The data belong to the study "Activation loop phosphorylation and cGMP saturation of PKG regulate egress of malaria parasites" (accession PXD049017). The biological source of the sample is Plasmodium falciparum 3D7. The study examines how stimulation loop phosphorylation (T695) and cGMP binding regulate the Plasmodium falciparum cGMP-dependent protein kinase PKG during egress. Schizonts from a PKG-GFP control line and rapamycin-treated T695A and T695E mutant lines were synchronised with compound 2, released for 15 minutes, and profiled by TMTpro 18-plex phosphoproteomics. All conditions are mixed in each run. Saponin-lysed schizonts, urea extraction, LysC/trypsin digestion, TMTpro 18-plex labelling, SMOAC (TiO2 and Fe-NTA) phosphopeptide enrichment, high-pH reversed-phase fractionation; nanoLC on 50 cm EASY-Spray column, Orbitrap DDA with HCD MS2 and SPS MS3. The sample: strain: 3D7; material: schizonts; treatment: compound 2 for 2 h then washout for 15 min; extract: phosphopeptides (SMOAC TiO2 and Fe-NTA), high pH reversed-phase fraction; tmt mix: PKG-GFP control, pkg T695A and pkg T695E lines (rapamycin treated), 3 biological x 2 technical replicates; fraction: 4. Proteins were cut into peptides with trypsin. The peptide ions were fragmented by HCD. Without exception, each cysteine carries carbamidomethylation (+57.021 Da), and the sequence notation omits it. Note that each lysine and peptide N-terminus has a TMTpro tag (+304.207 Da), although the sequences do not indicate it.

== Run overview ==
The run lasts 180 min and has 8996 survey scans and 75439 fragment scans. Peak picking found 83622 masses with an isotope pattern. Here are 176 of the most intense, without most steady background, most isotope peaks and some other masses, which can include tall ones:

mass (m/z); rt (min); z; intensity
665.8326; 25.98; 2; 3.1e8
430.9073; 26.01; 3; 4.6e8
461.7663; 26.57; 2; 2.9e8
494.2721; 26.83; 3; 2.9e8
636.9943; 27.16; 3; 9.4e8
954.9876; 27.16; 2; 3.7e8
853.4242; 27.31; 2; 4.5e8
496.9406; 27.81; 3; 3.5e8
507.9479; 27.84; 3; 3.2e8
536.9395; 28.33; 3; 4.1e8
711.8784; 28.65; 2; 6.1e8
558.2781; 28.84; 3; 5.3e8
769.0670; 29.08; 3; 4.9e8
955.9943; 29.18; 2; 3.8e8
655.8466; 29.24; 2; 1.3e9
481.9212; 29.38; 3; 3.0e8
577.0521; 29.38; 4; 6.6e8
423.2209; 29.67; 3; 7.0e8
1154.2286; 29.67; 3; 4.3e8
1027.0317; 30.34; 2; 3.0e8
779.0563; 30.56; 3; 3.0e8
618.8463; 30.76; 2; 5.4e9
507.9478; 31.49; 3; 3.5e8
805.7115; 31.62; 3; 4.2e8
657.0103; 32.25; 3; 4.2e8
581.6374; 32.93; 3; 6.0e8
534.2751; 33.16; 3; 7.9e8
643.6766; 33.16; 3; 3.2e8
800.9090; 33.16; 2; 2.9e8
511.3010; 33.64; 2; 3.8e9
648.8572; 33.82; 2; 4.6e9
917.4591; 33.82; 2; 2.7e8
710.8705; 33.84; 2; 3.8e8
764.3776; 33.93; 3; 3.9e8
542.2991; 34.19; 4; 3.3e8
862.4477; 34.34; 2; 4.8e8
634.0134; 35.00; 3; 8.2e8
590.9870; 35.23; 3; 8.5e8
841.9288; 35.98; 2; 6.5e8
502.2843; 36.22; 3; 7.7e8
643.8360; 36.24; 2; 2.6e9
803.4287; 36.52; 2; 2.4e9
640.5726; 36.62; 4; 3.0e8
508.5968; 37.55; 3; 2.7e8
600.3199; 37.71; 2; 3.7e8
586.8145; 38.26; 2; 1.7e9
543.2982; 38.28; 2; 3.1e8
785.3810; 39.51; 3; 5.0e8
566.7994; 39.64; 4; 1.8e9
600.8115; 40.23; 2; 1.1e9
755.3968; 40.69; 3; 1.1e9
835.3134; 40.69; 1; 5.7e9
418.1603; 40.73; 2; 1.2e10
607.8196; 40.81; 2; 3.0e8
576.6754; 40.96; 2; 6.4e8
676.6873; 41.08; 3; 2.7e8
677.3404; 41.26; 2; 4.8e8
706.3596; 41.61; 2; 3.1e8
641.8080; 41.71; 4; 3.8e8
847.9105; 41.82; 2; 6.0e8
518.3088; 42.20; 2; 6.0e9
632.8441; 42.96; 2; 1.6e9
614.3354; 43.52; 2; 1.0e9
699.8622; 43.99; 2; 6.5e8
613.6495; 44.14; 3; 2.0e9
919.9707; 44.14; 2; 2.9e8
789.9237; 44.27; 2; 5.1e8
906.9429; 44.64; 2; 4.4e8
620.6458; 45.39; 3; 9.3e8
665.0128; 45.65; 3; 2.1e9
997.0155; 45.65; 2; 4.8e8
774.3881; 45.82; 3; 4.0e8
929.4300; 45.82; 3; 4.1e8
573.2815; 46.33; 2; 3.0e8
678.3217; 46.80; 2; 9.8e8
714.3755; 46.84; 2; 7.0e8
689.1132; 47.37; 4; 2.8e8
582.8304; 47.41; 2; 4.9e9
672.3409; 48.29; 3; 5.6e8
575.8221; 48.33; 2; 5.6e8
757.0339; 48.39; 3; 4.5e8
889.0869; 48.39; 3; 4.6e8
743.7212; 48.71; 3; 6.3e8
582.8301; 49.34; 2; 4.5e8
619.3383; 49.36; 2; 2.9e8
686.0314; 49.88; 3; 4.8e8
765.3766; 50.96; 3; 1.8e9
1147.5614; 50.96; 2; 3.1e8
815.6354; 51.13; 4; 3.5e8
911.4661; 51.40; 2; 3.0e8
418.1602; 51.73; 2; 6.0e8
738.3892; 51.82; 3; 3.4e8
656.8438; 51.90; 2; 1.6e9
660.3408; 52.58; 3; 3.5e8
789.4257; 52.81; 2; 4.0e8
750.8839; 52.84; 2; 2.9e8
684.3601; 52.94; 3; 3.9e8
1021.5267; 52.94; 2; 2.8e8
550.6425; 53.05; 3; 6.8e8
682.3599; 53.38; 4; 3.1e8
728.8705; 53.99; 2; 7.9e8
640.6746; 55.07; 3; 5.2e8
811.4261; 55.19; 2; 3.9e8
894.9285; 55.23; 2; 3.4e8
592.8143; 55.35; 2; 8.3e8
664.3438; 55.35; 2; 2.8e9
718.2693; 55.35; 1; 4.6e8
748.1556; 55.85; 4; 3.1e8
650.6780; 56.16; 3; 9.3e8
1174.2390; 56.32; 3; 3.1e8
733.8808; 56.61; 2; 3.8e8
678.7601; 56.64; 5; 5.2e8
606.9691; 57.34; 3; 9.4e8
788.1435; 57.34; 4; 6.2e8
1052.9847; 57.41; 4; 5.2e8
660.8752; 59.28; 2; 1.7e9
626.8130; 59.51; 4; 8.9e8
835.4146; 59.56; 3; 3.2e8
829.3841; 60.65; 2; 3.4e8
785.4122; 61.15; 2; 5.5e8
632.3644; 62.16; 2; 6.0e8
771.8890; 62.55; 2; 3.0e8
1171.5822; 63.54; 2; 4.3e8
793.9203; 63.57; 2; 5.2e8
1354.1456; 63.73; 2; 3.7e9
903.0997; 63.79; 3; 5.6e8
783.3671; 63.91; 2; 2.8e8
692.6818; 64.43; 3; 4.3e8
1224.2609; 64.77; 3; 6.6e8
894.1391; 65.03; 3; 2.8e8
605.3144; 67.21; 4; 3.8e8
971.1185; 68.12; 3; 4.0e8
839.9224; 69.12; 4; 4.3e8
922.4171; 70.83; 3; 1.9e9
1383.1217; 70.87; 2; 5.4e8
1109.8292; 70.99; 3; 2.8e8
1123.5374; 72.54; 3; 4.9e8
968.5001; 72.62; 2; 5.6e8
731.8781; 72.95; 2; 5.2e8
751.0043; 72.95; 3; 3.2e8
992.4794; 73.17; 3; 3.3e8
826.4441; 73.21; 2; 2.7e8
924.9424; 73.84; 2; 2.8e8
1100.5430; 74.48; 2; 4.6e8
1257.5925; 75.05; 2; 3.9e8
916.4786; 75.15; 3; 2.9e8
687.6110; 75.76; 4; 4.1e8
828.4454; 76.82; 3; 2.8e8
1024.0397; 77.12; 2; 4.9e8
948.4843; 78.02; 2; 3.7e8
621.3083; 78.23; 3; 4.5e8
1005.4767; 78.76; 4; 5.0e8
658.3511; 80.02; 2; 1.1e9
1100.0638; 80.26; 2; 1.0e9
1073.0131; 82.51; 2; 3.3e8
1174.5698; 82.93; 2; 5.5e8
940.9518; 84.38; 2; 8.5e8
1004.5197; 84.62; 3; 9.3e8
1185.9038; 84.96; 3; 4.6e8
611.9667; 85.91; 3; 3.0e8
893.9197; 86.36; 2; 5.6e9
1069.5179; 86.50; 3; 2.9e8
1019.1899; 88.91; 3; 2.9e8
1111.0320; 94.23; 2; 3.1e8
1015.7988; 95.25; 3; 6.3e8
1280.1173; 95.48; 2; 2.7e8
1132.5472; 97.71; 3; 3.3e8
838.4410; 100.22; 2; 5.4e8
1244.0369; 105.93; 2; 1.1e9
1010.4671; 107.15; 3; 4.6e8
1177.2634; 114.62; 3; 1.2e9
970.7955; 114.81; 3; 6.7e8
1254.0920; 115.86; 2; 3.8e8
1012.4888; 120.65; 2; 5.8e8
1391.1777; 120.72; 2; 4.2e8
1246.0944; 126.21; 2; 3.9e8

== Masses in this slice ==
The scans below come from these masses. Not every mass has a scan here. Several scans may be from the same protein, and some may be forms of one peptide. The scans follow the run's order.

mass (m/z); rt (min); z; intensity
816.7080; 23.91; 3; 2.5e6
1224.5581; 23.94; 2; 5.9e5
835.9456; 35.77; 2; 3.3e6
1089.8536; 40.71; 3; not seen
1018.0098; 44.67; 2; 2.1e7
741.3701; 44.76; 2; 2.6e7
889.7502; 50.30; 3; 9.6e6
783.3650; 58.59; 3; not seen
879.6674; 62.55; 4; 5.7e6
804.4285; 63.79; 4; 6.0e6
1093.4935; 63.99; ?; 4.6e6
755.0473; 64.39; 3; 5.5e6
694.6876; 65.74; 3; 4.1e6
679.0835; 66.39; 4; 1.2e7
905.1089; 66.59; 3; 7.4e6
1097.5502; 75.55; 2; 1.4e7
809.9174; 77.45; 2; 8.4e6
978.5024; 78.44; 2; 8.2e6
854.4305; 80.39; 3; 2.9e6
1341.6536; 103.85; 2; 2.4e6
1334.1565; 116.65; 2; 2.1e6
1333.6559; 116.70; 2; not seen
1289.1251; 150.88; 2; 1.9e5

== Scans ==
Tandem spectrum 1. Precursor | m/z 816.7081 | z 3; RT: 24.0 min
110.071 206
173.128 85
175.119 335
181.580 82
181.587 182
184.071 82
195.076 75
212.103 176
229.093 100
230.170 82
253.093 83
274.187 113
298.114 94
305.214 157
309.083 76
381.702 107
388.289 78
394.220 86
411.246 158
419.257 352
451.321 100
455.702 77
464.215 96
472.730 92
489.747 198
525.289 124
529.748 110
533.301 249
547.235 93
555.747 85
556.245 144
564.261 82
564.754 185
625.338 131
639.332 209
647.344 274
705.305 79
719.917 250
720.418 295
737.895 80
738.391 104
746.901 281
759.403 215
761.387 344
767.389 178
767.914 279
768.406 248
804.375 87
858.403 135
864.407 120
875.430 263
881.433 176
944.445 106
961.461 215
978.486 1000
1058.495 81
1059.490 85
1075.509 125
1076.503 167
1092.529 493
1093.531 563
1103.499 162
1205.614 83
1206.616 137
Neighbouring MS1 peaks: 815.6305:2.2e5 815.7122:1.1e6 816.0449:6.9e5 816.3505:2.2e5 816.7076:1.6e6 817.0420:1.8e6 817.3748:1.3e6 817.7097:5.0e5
First choice: NNNNNS[Phospho]NSINPNQNNHVR (prob. 0.90); alternatively NNNNNSNS[Phospho]INPNQNNHVR (prob. 0.10)
Peak annotations, taking the likeliest candidate: H immonium (110.071) | y1 (175.119) | int NP (212.103) | int NN (229.093) | y2 (274.187) | whole tag (305.214) | y3-NH3 (394.220) | y3 (411.246) | b1 (419.257) | y8++ (489.747) | y4 (525.289) | b2 (533.301) | y5 (639.332) | b3 (647.344) | int PNQNNH (705.305) | b4 (761.387) | y6 (767.389) | b5-NH3 (858.403) | y7-NH3 (864.407) | b5 (875.430) | y7 (881.433) | b6-H3PO4 (944.445) | y8-NH3 (961.461) | y8 (978.486) | b7-H3PO4 (1058.495) | b7-H3PO4 13C (1059.490) | y9-NH3 (1075.509) | y9-NH3 13C (1076.503) | y9 (1092.529) | y9 13C (1093.531) | y10 (1205.614)

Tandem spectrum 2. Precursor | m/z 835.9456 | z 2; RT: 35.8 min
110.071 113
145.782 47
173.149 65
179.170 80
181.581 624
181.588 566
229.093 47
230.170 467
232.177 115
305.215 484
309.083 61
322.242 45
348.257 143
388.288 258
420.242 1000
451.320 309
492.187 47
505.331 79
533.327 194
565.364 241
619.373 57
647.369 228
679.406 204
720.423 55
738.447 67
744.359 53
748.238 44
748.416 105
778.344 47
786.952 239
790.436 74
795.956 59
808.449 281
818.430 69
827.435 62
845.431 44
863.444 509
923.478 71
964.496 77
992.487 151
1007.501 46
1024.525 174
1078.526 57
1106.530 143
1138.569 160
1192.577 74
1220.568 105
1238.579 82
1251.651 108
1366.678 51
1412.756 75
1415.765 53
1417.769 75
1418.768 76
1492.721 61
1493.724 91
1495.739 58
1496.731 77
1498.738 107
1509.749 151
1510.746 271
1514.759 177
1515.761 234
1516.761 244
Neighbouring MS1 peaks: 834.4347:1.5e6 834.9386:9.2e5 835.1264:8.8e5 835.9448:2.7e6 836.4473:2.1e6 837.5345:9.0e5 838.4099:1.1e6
First choice: DINTDENNK (prob. 0.99)
Peak annotations: int NN (229.093) | whole tag (305.215) | b1 (420.242) | y1 (451.320) | a2 (505.331) | b2 (533.327) | y2 (565.364) | a3 (619.373) | b3 (647.369) | y3 (679.406) | a4 (720.423) | b4 (748.416) | y4-H2O (790.436) | y4 (808.449) | parent-NH3++ (827.435) | b5-H2O (845.431) | b5 (863.444) | y5 (923.478) | a6 (964.496) | b6 (992.487) | y6-NH3 (1007.501) | y6 (1024.525) | b7 (1106.530) | y7 (1138.569) | a8 (1192.577) | b8 (1220.568) | y8 (1251.651)

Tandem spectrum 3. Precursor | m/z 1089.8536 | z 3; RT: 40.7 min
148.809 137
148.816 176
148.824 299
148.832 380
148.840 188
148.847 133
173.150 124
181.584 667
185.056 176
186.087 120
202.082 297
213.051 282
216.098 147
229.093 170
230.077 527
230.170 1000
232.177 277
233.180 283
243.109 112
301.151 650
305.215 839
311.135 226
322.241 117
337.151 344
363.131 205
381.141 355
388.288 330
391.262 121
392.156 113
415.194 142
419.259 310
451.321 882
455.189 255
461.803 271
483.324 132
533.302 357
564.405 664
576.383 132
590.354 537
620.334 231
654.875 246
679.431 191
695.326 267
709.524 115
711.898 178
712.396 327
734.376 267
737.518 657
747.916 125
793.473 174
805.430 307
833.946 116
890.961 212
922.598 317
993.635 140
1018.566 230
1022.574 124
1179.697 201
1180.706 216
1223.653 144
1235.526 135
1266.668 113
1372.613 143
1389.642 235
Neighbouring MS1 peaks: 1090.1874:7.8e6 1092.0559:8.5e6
First choice: NNSNS[Phospho]NNRSDINQTTTNTNNDLK (prob. 0.75); alternatively NNSNSNNRS[Phospho]DINQTTTNTNNDLK (prob. 0.20)
Peak annotations, taking the likeliest candidate: whole tag (305.215) | a1 (391.262) | b1 (419.259) | y1 (451.321) | b2 (533.302) | y2 (564.405) | b3 (620.334) | y3 (679.431) | b10-H3PO4++ (695.326) | b4 (734.376) | y4 (793.473) | y8 (1223.653) | b10-H3PO4 (1389.642)

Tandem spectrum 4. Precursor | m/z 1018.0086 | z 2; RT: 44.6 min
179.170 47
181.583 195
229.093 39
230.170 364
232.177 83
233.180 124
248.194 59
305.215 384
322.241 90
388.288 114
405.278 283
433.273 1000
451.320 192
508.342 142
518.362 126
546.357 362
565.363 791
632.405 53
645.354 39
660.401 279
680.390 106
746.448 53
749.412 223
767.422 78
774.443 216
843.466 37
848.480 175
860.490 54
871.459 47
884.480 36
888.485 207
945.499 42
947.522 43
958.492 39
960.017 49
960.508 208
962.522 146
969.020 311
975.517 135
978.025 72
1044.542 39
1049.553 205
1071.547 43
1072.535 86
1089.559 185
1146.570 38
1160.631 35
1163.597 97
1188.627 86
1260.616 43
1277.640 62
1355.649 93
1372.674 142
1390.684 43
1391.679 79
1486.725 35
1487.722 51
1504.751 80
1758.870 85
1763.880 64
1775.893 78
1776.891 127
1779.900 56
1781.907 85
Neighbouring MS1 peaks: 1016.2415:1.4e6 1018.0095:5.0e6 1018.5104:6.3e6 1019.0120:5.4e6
First choice: QLNNNSNVS[Phospho]DGGK (prob. 0.99)
Peak annotations: int NN (229.093) | whole tag (305.215) | a1 (405.278) | b1 (433.273) | y1 (451.320) | y2 (508.342) | a2 (518.362) | b2 (546.357) | y3 (565.363) | a3 (632.405) | b3 (660.401) | y4 (680.390) | a4 (746.448) | y5-H3PO4 (749.412) | b4 (774.443) | y6-H3PO4 (848.480) | a5 (860.490) | b5-NH3 (871.459) | b5 (888.485) | a6 (947.522) | b6-NH3 (958.492) | y7-H3PO4 (962.522) | parent-H3PO4++ (969.020) | b6 (975.517) | y8-H3PO4 (1049.553) | b7-H2O (1071.547) | b7-NH3 (1072.535) | b7 (1089.559) | a8 (1160.631) | y9-H3PO4 (1163.597) | b8 (1188.627) | y10-H3PO4 (1277.640) | b10-H3PO4 (1372.674) | y11-H3PO4 (1391.679) | b12-H3PO4 (1486.725) | b12-H3PO4 13C (1487.722)

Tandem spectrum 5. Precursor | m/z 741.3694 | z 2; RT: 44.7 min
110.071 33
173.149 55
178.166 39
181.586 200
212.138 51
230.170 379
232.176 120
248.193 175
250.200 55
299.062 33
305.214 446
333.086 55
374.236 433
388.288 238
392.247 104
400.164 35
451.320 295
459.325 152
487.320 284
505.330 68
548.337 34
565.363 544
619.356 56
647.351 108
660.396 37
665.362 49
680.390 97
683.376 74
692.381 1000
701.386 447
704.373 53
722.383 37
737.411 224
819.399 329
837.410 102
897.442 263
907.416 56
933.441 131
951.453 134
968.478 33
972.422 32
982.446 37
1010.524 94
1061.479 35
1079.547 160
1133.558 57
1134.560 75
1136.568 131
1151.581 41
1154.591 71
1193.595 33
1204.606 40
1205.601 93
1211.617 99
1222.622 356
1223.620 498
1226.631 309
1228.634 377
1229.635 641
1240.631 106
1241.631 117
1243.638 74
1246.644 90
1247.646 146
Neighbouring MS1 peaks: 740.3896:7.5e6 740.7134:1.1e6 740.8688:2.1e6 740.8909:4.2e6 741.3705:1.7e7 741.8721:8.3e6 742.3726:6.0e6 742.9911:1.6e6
First choice: S[Phospho]ICGDNK (prob. 0.99)
Peak annotations: whole tag (305.214) | int CGD (333.086) | y1 (451.320) | b2-H3PO4 (487.320) | y2-NH3 (548.337) | y2 (565.363) | b3-H3PO4 (647.351) | y3 (680.390) | parent-H3PO4++ (692.381) | b4-H3PO4 (704.373) | y4 (737.411) | b5-H3PO4 (819.399) | y5 (897.442) | b6-H3PO4 (933.441) | y6 (1010.524)

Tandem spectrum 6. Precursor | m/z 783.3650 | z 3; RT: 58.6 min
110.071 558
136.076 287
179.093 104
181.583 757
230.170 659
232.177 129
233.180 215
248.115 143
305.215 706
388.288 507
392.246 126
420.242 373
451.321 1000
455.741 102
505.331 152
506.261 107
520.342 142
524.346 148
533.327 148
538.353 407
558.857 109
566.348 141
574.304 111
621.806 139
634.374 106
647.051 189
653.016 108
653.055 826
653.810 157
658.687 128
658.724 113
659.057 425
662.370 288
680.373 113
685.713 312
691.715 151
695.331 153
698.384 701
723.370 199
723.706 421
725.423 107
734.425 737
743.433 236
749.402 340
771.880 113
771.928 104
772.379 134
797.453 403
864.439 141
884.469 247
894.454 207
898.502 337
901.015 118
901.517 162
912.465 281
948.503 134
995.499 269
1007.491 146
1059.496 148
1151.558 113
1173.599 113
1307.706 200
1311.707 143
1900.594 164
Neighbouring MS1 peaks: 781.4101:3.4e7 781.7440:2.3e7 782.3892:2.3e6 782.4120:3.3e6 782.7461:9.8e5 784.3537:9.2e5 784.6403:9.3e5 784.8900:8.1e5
First choice: DLESYM[Oxidation]SS[Phospho]HTVCSK (prob. 0.60); alternatively DLESYM[Oxidation]S[Phospho]SHTVCSK (prob. 0.35)
Peak annotations, taking the likeliest candidate: H immonium (110.071) | Y immonium (136.076) | whole tag (305.215) | a1 (392.246) | b1 (420.242) | y1 (451.321) | a2 (505.331) | y2-H2O (520.342) | b2 (533.327) | y2 (538.353) | a3 (634.374) | b3 (662.370) | y3-H2O (680.373) | y3 (698.384) | b4 (749.402) | y4 (797.453) | a5 (884.469) | b5-H2O (894.454) | y5 (898.502) | b5 (912.465) | b6-CH4SO (995.499) | b6 (1059.496)

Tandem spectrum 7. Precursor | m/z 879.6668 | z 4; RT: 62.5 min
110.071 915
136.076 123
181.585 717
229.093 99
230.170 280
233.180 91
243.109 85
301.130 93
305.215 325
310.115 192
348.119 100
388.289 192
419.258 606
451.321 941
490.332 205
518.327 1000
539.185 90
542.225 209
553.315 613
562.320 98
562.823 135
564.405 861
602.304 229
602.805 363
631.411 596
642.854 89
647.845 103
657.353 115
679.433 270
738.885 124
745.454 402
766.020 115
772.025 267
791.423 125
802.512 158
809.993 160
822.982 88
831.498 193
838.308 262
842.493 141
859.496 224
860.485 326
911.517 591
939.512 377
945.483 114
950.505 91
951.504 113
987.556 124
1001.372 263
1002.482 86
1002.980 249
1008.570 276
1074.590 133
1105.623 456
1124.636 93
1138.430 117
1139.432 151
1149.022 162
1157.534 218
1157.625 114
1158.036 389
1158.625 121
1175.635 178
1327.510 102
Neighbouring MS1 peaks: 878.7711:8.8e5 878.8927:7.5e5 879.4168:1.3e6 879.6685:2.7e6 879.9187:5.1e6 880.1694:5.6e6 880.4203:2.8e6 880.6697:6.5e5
First choice: NVINNQSTHYGNQNDHGDPPS[Phospho]YDLK (prob. 0.99)
Peak annotations: H immonium (110.071) | Y immonium (136.076) | int NN (229.093) | int NQ (243.109) | int HY (301.130) | whole tag (305.215) | int DHG (310.115) | b1 (419.258) | y1 (451.321) | a2 (490.332) | b2 (518.327) | y7-H3PO4++ (553.315) | y2 (564.405) | y7++ (602.304) | b3 (631.411) | b9-H2O++ (647.845) | y3 (679.433) | b4 (745.454) | a5 (831.498) | y4 (842.493) | b5 (859.496) | y5-H3PO4 (911.517) | b6 (987.556) | b15++ (1002.482) | y6-H3PO4 (1008.570) | b7 (1074.590) | y7-H3PO4 (1105.623) | b8-H2O (1157.625) | b8-H2O 13C (1158.625) | b8 (1175.635)

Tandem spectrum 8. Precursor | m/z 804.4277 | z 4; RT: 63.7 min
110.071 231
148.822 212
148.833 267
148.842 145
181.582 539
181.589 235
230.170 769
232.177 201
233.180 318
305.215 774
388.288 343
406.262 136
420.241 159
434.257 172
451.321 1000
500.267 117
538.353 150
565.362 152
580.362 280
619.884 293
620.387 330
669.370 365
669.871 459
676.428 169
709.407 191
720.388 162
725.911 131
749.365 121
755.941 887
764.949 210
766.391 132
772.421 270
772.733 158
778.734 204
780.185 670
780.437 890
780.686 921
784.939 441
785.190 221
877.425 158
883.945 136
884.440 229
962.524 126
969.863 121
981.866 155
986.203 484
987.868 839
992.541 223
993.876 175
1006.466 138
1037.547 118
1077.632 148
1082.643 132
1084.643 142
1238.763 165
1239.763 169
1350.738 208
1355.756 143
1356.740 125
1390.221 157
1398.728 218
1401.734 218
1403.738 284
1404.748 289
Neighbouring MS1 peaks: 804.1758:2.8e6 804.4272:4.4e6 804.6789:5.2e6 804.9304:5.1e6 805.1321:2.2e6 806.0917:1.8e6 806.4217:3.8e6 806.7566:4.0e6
First choice: EEGEQEKS[Phospho]EELPKEEK (prob. 0.99)
Peak annotations: whole tag (305.215) | a1 (406.262) | b1 (434.257) | y1 (451.321) | y2 (580.362) | y5++ (619.884) | y5++ 13C (620.387) | y6++ (676.428) | y3 (709.407) | b4 (749.365) | b5 (877.425) | b6 (1006.466) | y5 (1238.763) | y5 13C (1239.763)

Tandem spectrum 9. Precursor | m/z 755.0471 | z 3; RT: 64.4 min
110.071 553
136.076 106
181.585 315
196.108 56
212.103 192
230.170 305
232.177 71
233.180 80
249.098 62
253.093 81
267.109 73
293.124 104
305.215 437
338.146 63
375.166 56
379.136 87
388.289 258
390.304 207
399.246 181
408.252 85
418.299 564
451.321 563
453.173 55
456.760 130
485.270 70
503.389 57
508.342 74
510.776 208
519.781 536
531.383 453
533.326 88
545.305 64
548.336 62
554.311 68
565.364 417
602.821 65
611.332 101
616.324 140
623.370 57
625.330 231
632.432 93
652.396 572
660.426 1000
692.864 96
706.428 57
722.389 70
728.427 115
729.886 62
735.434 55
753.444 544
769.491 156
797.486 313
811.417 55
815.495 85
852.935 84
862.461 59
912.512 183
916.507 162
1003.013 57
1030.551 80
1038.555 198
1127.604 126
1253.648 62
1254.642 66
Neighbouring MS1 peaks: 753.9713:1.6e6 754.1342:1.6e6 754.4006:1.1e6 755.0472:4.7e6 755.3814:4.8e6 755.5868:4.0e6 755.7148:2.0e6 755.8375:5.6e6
First choice: LIEHN[Deamidated]GS[Phospho]PNYTSNK (prob. 0.90)
Peak annotations: H immonium (110.071) | Y immonium (136.076) | int PN (212.103) | int EH-H2O (249.098) | int HN[Deamidated] (253.093) | int EH (267.109) | whole tag (305.215) | int PNY (375.166) | a1 (390.304) | b4++ (399.246) | b1 (418.299) | y1 (451.321) | b5++ (456.760) | b6++ (485.270) | a2 (503.389) | b7-H3PO4++ (519.781) | b2 (531.383) | y2-NH3 (548.336) | y2 (565.364) | b9-H3PO4++ (625.330) | a3 (632.432) | y3 (652.396) | b3 (660.426) | parent-H3PO4+++ (722.389) | y4-H2O (735.434) | y4 (753.444) | a4 (769.491) | b4 (797.486) | b5 (912.512) | y5 (916.507) | y6 (1030.551) | b7-H3PO4 (1038.555) | y7 (1127.604) | y9-H3PO4 (1253.648) | y9-H3PO4 13C (1254.642)

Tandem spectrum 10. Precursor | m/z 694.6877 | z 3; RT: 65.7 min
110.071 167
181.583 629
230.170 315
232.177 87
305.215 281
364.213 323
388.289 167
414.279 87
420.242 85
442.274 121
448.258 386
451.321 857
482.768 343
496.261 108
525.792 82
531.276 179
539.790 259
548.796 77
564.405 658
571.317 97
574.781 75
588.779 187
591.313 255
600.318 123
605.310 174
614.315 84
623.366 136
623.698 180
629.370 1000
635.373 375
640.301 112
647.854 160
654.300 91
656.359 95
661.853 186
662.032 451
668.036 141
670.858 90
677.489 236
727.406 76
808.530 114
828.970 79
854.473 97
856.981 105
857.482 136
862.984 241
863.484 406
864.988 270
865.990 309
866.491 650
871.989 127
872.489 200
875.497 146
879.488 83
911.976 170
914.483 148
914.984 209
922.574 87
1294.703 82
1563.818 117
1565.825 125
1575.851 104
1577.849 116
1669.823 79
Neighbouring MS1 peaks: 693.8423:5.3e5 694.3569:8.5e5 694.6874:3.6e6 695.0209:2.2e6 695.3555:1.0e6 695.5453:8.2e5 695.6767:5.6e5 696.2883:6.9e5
First choice: HERVS[Phospho]S[Phospho]NMIIK (prob. 0.99)
Peak annotations: H immonium (110.071) | whole tag (305.215) | b3++ (364.213) | a1 (414.279) | b1 (442.274) | b5-H3PO4++ (448.258) | y1 (451.321) | y2 (564.405) | b2 (571.317) | b7-H3PO4++ (588.779) | b8-H3PO4++ (654.300) | parent-H3PO4+++ (662.032) | y3 (677.489) | y4 (808.530) | y5 (922.574)

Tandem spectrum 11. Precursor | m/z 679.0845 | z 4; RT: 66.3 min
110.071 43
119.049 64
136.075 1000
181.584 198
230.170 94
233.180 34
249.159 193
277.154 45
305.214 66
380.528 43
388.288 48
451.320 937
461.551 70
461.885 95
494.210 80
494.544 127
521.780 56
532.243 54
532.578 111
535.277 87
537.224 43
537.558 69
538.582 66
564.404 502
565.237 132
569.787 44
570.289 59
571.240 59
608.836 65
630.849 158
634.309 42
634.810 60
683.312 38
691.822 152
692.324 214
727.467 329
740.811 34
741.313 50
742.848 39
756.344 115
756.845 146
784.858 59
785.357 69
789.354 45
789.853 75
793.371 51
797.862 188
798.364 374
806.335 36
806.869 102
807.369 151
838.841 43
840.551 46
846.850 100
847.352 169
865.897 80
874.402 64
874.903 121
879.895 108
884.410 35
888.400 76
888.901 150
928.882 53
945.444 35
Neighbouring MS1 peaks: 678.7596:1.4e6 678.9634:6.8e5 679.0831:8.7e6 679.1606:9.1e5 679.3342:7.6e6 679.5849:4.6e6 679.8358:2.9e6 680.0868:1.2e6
First choice: NNERNHS[Phospho]EDETYIYIK (prob. 0.99)
Peak annotations: H immonium (110.071) | Y immonium (136.075) | int YI-CO (249.159) | int YI (277.154) | whole tag (305.214) | y1 (451.320) | b9+++ (494.210) | b9+++ 13C (494.544) | b6++ (535.277) | b10+++ (537.224) | b10+++ 13C (537.558) | y2 (564.404) | b7-H3PO4++ (569.787) | b7-H3PO4++ 13C (570.289) | b8-H3PO4++ (634.309) | b8-H3PO4++ 13C (634.810) | b9-H3PO4++ (691.822) | b9-H3PO4++ 13C (692.324) | y3 (727.467) | b9++ (740.811) | b9++ 13C (741.313) | b10-H3PO4++ (756.344) | b10-H3PO4++ 13C (756.845) | b11-H3PO4++ (806.869) | b11-H3PO4++ 13C (807.369) | y4 (840.551) | b11-H2O++ (846.850) | b11-H2O++ 13C (847.352) | b12-H3PO4++ (888.400) | b12-H3PO4++ 13C (888.901) | b12-NH3++ (928.882)

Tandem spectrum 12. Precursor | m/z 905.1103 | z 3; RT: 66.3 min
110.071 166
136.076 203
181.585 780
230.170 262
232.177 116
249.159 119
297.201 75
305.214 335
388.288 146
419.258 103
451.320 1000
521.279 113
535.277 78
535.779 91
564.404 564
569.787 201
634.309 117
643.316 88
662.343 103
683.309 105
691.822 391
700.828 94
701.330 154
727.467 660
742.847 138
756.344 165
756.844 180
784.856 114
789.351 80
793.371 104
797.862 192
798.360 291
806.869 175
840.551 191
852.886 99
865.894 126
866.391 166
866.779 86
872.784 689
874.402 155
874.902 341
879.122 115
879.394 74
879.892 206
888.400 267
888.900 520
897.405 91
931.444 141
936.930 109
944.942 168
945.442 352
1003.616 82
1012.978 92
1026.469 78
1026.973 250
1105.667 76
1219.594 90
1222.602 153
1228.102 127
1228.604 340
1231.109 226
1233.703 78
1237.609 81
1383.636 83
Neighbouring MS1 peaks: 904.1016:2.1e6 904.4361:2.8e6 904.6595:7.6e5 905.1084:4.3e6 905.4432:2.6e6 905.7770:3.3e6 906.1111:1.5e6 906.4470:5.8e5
Same neutral mass as scan 11, at another charge and at about the same time. The peaks in common include scan 11's b6++, y1, y2, y3 and y4.
First choice: NNERNHS[Phospho]EDETYIYIK (prob. 0.99)
Peak annotations: H immonium (110.071) | Y immonium (136.076) | whole tag (305.214) | b1 (419.258) | y1 (451.320) | b6++ (535.277) | b6++ 13C (535.779) | y2 (564.404) | b7-H3PO4++ (569.787) | b8-H3PO4++ (634.309) | b3 (662.343) | b9-H3PO4++ (691.822) | y3 (727.467) | b10-H3PO4++ (756.344) | b10-H3PO4++ 13C (756.844) | b11-H3PO4++ (806.869) | y4 (840.551) | b12-H3PO4++ (888.400) | b12-H3PO4++ 13C (888.900) | b13-H3PO4++ (944.942) | b13-H3PO4++ 13C (945.442) | y5 (1003.616) | b14-H3PO4++ (1026.469) | y7 (1233.703)

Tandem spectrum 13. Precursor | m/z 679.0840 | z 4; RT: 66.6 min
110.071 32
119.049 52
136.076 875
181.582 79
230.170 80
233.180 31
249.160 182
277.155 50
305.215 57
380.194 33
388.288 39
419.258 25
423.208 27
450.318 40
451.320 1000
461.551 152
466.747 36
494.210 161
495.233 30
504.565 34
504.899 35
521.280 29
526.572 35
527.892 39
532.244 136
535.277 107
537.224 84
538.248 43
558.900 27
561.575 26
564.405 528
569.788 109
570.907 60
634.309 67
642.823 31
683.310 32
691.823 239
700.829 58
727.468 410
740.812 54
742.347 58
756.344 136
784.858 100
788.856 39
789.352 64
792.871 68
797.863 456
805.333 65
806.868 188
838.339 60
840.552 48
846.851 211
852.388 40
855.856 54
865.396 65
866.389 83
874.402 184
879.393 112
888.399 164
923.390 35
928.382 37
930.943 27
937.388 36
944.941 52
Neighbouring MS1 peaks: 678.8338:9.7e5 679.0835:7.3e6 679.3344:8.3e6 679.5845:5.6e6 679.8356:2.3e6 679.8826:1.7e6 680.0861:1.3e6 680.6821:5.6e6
The same precursor as scan 11 and at about the same time. The peaks in common include scan 11's b6++, b9++, b9+++, b10+++, y1, y2, y3 and y4.
First choice: NNERNHS[Phospho]EDETYIYIK (prob. 0.99)
Peak annotations: H immonium (110.071) | Y immonium (136.076) | int YI-CO (249.160) | int YI (277.155) | whole tag (305.215) | b1 (419.258) | y1 (451.320) | b5++ (466.747) | b9+++ (494.210) | b6++ (535.277) | b10+++ (537.224) | y2 (564.405) | b7-H3PO4++ (569.788) | b11+++ (570.907) | b8-H3PO4++ (634.309) | b9-H3PO4++ (691.823) | y3 (727.468) | b9++ (740.812) | b10-H3PO4++ (756.344) | b10++ (805.333) | b11-H3PO4++ (806.868) | y4 (840.552) | b11-H2O++ (846.851) | b11++ (855.856) | b12-H3PO4++ (888.399) | b12-H2O++ (928.382) | b12++ (937.388) | b13-H3PO4++ (944.941)

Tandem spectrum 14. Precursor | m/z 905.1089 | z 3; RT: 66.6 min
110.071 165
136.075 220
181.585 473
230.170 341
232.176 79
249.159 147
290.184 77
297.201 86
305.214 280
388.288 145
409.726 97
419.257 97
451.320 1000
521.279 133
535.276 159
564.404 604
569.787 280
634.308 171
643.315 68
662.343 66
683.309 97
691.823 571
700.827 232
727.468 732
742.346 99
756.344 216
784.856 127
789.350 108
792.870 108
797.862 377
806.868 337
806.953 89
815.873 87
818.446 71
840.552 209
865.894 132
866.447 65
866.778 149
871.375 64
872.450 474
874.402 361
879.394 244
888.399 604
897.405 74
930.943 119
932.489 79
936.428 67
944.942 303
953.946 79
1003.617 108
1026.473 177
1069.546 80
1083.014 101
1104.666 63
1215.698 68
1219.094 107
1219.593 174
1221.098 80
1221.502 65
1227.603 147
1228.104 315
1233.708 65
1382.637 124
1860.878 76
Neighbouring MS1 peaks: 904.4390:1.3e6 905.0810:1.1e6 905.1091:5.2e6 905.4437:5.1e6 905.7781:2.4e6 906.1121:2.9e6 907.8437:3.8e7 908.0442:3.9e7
Same neutral mass as scan 13, in a different charge state and at about the same time. The peaks in common include scan 13's b1, b6++, y1, y2, y3 and y4.
First choice: NNERNHS[Phospho]EDETYIYIK (prob. 0.99)
Peak annotations: H immonium (110.071) | Y immonium (136.075) | whole tag (305.214) | b4++ (409.726) | b1 (419.257) | y1 (451.320) | b6++ (535.276) | y2 (564.404) | b7-H3PO4++ (569.787) | b8-H3PO4++ (634.308) | b3 (662.343) | b9-H3PO4++ (691.823) | y3 (727.468) | b10-H3PO4++ (756.344) | b11-H3PO4++ (806.868) | b4 (818.446) | y4 (840.552) | parent-H3PO4+++ (872.450) | b12-H3PO4++ (888.399) | b5 (932.489) | b13-H3PO4++ (944.942) | y5 (1003.617) | b6 (1069.546) | b15-H3PO4++ (1083.014) | y6 (1104.666) | y7-H2O (1215.698) | y7 (1233.708) | b9-H3PO4 (1382.637)

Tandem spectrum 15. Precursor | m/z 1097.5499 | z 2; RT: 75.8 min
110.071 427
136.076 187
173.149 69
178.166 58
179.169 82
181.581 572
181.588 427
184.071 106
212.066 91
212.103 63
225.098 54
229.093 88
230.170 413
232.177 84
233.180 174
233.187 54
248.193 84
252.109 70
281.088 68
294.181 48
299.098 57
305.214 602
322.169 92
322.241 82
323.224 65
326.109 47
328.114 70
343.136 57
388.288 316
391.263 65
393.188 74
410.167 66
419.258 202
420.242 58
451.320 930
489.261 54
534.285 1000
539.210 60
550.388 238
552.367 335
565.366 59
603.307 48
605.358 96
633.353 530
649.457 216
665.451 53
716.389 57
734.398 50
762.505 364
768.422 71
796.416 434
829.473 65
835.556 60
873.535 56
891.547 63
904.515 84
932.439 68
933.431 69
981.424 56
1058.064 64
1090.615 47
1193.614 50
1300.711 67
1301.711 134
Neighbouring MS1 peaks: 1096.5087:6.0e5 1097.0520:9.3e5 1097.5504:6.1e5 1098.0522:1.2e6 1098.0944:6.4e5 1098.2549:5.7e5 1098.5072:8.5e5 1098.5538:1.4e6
First choice: NDVYPNS[Phospho]EEPITK (prob. 0.99)
Peak annotations: Y immonium (136.076) | int PN (212.103) | whole tag (305.214) | a1 (391.263) | b1 (419.258) | y1 (451.320) | b2 (534.285) | y2 (552.367) | a3 (605.358) | b3 (633.353) | y3 (665.451) | y4 (762.505) | a4 (768.422) | b4 (796.416) | y5-H2O (873.535) | y5 (891.547) | y9-H3PO4 (1300.711)

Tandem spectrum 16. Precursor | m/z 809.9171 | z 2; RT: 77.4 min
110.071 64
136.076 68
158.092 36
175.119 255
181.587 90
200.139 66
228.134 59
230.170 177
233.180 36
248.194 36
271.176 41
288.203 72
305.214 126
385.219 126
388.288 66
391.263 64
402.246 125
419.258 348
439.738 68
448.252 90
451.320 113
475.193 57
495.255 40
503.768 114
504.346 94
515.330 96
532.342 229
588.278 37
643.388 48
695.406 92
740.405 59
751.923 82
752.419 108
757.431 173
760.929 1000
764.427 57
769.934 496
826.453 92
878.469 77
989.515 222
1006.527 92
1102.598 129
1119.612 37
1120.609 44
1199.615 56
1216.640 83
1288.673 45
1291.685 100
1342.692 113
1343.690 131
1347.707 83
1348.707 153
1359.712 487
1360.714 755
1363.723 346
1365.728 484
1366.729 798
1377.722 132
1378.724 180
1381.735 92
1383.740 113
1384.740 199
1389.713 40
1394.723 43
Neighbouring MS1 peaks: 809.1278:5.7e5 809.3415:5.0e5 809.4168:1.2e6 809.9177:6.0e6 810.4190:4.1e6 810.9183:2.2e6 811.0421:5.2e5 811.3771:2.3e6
First choice: NIYS[Phospho]NQINIR (prob. 0.99)
Peak annotations: Y immonium (136.076) | y1-NH3 (158.092) | y1 (175.119) | y2-NH3 (271.176) | y2 (288.203) | whole tag (305.214) | y3-NH3 (385.219) | a1 (391.263) | y3 (402.246) | b1 (419.258) | a2 (504.346) | y4 (515.330) | b2 (532.342) | y5 (643.388) | b3 (695.406) | y6-NH3 (740.405) | y6 (757.431) | parent-H3PO4++ (760.929) | b4-H3PO4 (764.427) | y7-H3PO4 (826.453) | b5-H3PO4 (878.469) | y8-H3PO4 (989.515) | b6-H3PO4 (1006.527) | y9-H3PO4 (1102.598) | b7-H3PO4 (1119.612) | b7-H3PO4 13C (1120.609)

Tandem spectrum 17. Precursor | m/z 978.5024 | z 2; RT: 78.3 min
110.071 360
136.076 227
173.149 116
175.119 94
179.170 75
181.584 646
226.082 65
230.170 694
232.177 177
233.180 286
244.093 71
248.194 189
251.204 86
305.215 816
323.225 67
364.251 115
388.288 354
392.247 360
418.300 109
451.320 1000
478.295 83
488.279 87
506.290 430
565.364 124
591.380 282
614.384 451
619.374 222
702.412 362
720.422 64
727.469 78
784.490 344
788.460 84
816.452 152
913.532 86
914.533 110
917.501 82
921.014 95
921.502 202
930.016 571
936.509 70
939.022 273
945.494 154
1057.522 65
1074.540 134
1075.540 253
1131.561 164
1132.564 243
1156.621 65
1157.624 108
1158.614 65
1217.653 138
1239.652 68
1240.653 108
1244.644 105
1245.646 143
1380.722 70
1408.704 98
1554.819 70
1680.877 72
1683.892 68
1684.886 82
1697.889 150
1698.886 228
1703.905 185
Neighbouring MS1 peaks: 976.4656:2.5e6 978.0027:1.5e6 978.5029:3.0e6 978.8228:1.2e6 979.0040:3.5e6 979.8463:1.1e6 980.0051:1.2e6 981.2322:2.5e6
First choice: SNLT[Phospho]NEEGLYK (prob. 0.99)
Peak annotations: Y immonium (136.076) | whole tag (305.215) | a1 (364.251) | b1 (392.247) | y1 (451.320) | a2 (478.295) | b2-H2O (488.279) | b2 (506.290) | a3 (591.380) | y2 (614.384) | b3 (619.374) | b4-H3PO4 (702.412) | y3 (727.469) | y4 (784.490) | b5-H3PO4 (816.452) | y5 (913.532) | b6-H3PO4 (945.494) | b7-H3PO4 (1074.540) | b8-H3PO4 (1131.561) | y7 (1156.621) | y8-H3PO4 (1239.652) | b9-H3PO4 (1244.644) | b9-H3PO4 13C (1245.646)

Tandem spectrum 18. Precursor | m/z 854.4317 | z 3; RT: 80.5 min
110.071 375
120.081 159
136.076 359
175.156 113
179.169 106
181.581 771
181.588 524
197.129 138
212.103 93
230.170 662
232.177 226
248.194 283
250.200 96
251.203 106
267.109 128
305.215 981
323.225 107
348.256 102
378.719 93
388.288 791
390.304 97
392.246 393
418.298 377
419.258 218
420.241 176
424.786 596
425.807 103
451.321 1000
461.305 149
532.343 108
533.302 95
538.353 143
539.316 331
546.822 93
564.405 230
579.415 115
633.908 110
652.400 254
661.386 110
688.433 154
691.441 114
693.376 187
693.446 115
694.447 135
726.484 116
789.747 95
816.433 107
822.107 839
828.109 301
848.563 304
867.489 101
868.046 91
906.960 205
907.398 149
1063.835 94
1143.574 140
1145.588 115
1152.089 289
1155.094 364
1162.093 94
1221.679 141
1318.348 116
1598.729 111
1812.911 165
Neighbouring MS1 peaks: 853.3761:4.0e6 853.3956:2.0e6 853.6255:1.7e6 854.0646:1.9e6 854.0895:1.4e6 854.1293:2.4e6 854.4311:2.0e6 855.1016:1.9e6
First choice: SFITNET[Phospho]YEEDQRIK (prob. 0.45); alternatively SFITNETY[Phospho]EEDQRIK (prob. 0.30); alternatively SFIT[Phospho]NETYEEDQRIK (prob. 0.25)
Peak annotations, taking the likeliest candidate: F immonium (120.081) | Y immonium (136.076) | whole tag (305.215) | b1 (392.246) | y4++ (424.786) | y1 (451.321) | b2 (539.316) | y6++ (546.822) | y2 (564.405) | b3 (652.400) | y4 (848.563) | b5 (867.489) | y7 (1221.679)

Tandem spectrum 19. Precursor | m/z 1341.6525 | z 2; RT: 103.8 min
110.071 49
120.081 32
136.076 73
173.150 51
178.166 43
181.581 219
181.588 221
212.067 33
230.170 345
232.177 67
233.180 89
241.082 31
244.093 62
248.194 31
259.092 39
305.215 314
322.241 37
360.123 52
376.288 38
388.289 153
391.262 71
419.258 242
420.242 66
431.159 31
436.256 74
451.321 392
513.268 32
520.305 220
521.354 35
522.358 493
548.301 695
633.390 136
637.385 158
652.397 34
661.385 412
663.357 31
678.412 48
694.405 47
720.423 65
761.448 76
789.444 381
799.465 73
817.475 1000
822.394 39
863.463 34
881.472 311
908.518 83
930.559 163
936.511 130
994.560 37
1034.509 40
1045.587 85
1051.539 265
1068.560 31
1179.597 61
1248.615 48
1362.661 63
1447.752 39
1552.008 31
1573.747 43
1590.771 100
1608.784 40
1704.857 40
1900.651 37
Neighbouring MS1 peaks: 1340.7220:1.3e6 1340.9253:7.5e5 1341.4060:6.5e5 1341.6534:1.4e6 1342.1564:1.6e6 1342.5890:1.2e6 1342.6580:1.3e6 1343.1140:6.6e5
First choice: NEIQFDQS[Phospho]NIDIPM[Oxidation]DAK (prob. 0.99)
Peak annotations: F immonium (120.081) | int DQ (244.093) | whole tag (305.215) | int PM[Oxidation]D (360.123) | a1 (391.262) | b1 (419.258) | int PM[Oxidation]DA (431.159) | y1 (451.321) | a2 (520.305) | y2 (522.358) | b2 (548.301) | a3 (633.390) | y3 (637.385) | b3 (661.385) | y4-CH4SO (720.423) | a4 (761.448) | b4 (789.444) | y5-CH4SO (817.475) | y5-H2O (863.463) | y5 (881.472) | a5 (908.518) | y6-CH4SO (930.559) | b5 (936.511) | y6 (994.560) | b6-NH3 (1034.509) | y7-CH4SO (1045.587) | b6 (1051.539) | b7 (1179.597) | b8-H3PO4 (1248.615) | b9-H3PO4 (1362.661) | b11-H3PO4 (1590.771)

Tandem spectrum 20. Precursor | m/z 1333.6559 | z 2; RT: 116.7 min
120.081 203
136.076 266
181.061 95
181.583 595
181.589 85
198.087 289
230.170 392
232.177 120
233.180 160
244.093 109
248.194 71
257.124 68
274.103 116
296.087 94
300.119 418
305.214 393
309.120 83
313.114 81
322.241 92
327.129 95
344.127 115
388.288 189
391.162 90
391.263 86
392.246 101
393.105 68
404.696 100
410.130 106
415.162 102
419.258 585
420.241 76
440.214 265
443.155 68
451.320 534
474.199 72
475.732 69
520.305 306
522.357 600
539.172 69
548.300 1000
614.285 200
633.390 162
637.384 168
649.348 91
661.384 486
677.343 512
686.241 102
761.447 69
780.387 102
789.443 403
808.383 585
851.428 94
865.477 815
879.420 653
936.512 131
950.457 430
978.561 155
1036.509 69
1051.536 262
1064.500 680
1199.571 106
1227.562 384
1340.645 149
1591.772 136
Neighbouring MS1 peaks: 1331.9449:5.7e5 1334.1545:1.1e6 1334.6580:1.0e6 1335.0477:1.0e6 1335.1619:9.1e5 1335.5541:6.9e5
Relative to scan 19, this peptide measures about 15.99 Da lighter. Shared peaks include scan 19's b2, b3, b4, b5, b6, y1, y2 and y3. Shifted by that mass: scan 19's y5 to 865.477, y6 to 978.561.
First choice: NEIQFDQS[Phospho]NIDIPMDAK (prob. 0.99)
Peak annotations: F immonium (120.081) | int DQ (244.093) | whole tag (305.214) | int PMD (344.127) | int QFD (391.162) | a1 (391.263) | int PMDA (415.162) | b1 (419.258) | y1 (451.320) | a2 (520.305) | y2 (522.357) | b2 (548.300) | a3 (633.390) | y3 (637.384) | b3 (661.384) | a4 (761.447) | b4 (789.443) | y11++ (808.383) | y5 (865.477) | b5 (936.512) | y6 (978.561) | b6 (1051.536)

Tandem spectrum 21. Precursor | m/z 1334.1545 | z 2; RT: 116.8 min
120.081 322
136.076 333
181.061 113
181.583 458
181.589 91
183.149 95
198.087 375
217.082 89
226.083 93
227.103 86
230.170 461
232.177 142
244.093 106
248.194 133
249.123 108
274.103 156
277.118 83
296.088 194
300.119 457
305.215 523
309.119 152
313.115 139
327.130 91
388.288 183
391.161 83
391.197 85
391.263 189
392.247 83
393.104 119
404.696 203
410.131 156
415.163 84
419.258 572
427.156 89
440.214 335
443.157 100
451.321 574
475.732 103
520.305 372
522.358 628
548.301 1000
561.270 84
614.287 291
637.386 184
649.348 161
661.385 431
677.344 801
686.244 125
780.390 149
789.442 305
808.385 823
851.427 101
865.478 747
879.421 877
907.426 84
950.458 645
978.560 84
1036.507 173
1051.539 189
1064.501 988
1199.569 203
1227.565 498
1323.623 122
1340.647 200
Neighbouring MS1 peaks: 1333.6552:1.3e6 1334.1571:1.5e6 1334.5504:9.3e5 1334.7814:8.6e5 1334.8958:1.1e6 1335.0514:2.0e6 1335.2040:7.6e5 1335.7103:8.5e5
First choice: NEIQFDQS[Phospho]NIDIPMDAK at M+1 (prob. 0.95)
Peak annotations: F immonium (120.081) | whole tag (305.215) | int QFD (391.161) | a1 (391.263) | int PMDA (415.163) | b1 (419.258) | y1 (451.321) | a2 (520.305) | y2 (522.358) | b2 (548.301) | y3 (637.386) | b3 (661.385) | b4 (789.442) | y11++ (808.385) | y5 (865.478) | y6 (978.560) | b6 (1051.539)

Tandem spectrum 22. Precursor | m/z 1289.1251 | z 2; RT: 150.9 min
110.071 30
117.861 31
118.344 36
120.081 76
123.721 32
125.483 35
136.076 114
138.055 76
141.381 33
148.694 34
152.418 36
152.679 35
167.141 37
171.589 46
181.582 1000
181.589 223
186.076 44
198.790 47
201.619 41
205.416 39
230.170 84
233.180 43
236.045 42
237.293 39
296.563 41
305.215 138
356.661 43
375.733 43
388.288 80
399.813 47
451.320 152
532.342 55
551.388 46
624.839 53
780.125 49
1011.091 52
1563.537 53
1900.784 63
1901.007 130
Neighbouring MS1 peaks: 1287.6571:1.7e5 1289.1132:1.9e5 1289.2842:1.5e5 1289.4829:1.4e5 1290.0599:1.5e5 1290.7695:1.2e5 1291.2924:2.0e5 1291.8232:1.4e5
First choice: unidentified

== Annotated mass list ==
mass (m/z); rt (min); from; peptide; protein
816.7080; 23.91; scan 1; NNNNNS[Phospho]NSINPNQNNHVR (site uncertain); Uncharacterized protein (Q8IJL1)
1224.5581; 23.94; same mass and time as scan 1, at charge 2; NNNNNS[Phospho]NSINPNQNNHVR (site uncertain); Uncharacterized protein (Q8IJL1)
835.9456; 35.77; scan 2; DINTDENNK; Pre-mRNA-splicing factor CWC2, putative (Q8I3V8)
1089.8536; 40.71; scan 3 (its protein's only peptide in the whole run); NNSNS[Phospho]NNRSDINQTTTNTNNDLK (site uncertain); Pre-mRNA polyadenylation factor Fip1 domain-containing protein (Q8I2H9) (rests on one peptide)
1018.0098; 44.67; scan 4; QLNNNSNVS[Phospho]DGGK; Pre-mRNA-splicing factor CWC2, putative (Q8I3V8)
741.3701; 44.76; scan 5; S[Phospho]ICGDNK; Uncharacterized protein (Q8IJL1)
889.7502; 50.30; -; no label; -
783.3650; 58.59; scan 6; DLESYM[Oxidation]SS[Phospho]HTVCSK (site uncertain); Uncharacterized protein (Q8IJL1)
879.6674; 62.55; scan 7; NVINNQSTHYGNQNDHGDPPS[Phospho]YDLK; Pre-mRNA-splicing factor CWC2, putative (Q8I3V8)
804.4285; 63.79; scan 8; EEGEQEKS[Phospho]EELPKEEK; Pre-mRNA-splicing factor CWC2, putative (Q8I3V8)
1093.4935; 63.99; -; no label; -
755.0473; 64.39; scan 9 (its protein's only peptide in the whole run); LIEHN[Deamidated]GS[Phospho]PNYTSNK; Pre-mRNA polyadenylation factor Fip1 domain-containing protein (Q8I2H9) (rests on one peptide)
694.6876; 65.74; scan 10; HERVS[Phospho]S[Phospho]NMIIK; Uncharacterized protein (Q8IJL1)
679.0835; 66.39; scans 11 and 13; NNERNHS[Phospho]EDETYIYIK; Uncharacterized protein (Q8IJL1)
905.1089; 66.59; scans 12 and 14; NNERNHS[Phospho]EDETYIYIK; Uncharacterized protein (Q8IJL1)
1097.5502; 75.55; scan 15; NDVYPNS[Phospho]EEPITK; Uncharacterized protein (Q8IJL1)
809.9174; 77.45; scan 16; NIYS[Phospho]NQINIR; Uncharacterized protein (Q8IJL1)
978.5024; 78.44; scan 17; SNLT[Phospho]NEEGLYK; Uncharacterized protein (Q8IJL1)
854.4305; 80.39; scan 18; SFITNET[Phospho]YEEDQRIK (site uncertain); Uncharacterized protein (Q8IJL1)
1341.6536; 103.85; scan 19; NEIQFDQS[Phospho]NIDIPM[Oxidation]DAK; Uncharacterized protein (Q8IJL1)
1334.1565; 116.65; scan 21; NEIQFDQS[Phospho]NIDIPMDAK at M+1; Uncharacterized protein (Q8IJL1)
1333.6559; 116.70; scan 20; NEIQFDQS[Phospho]NIDIPMDAK; Uncharacterized protein (Q8IJL1)
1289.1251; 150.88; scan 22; no label; -

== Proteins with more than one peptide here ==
- Scans 1, 5, 6, 10, 11, 12, 13, 14, 15, 16, 17, 18, 19, 20 and 21: 10 peptides of Uncharacterized protein (PF3D7_1019100, Q8IJL1). These scans cover residues 57-63, 370-380, 510-526, 541-551, 764-781, 883-897, 1125-1138, 1200-1225 and 1656-1668 of its 1928 residues.
- Scans 2, 4, 7 and 8: 4 peptides of Pre-mRNA-splicing factor CWC2, putative (PF3D7_0515000, Q8I3V8). These scans cover residues 48-63, 249-273, 397-409 and 424-432 of its 848 residues.
- Scans 3 and 9: 2 peptides of Pre-mRNA polyadenylation factor Fip1 domain-containing protein (PF3D7_0933900, Q8I2H9). These scans cover residues 173-186 and 215-237 of its 250 residues.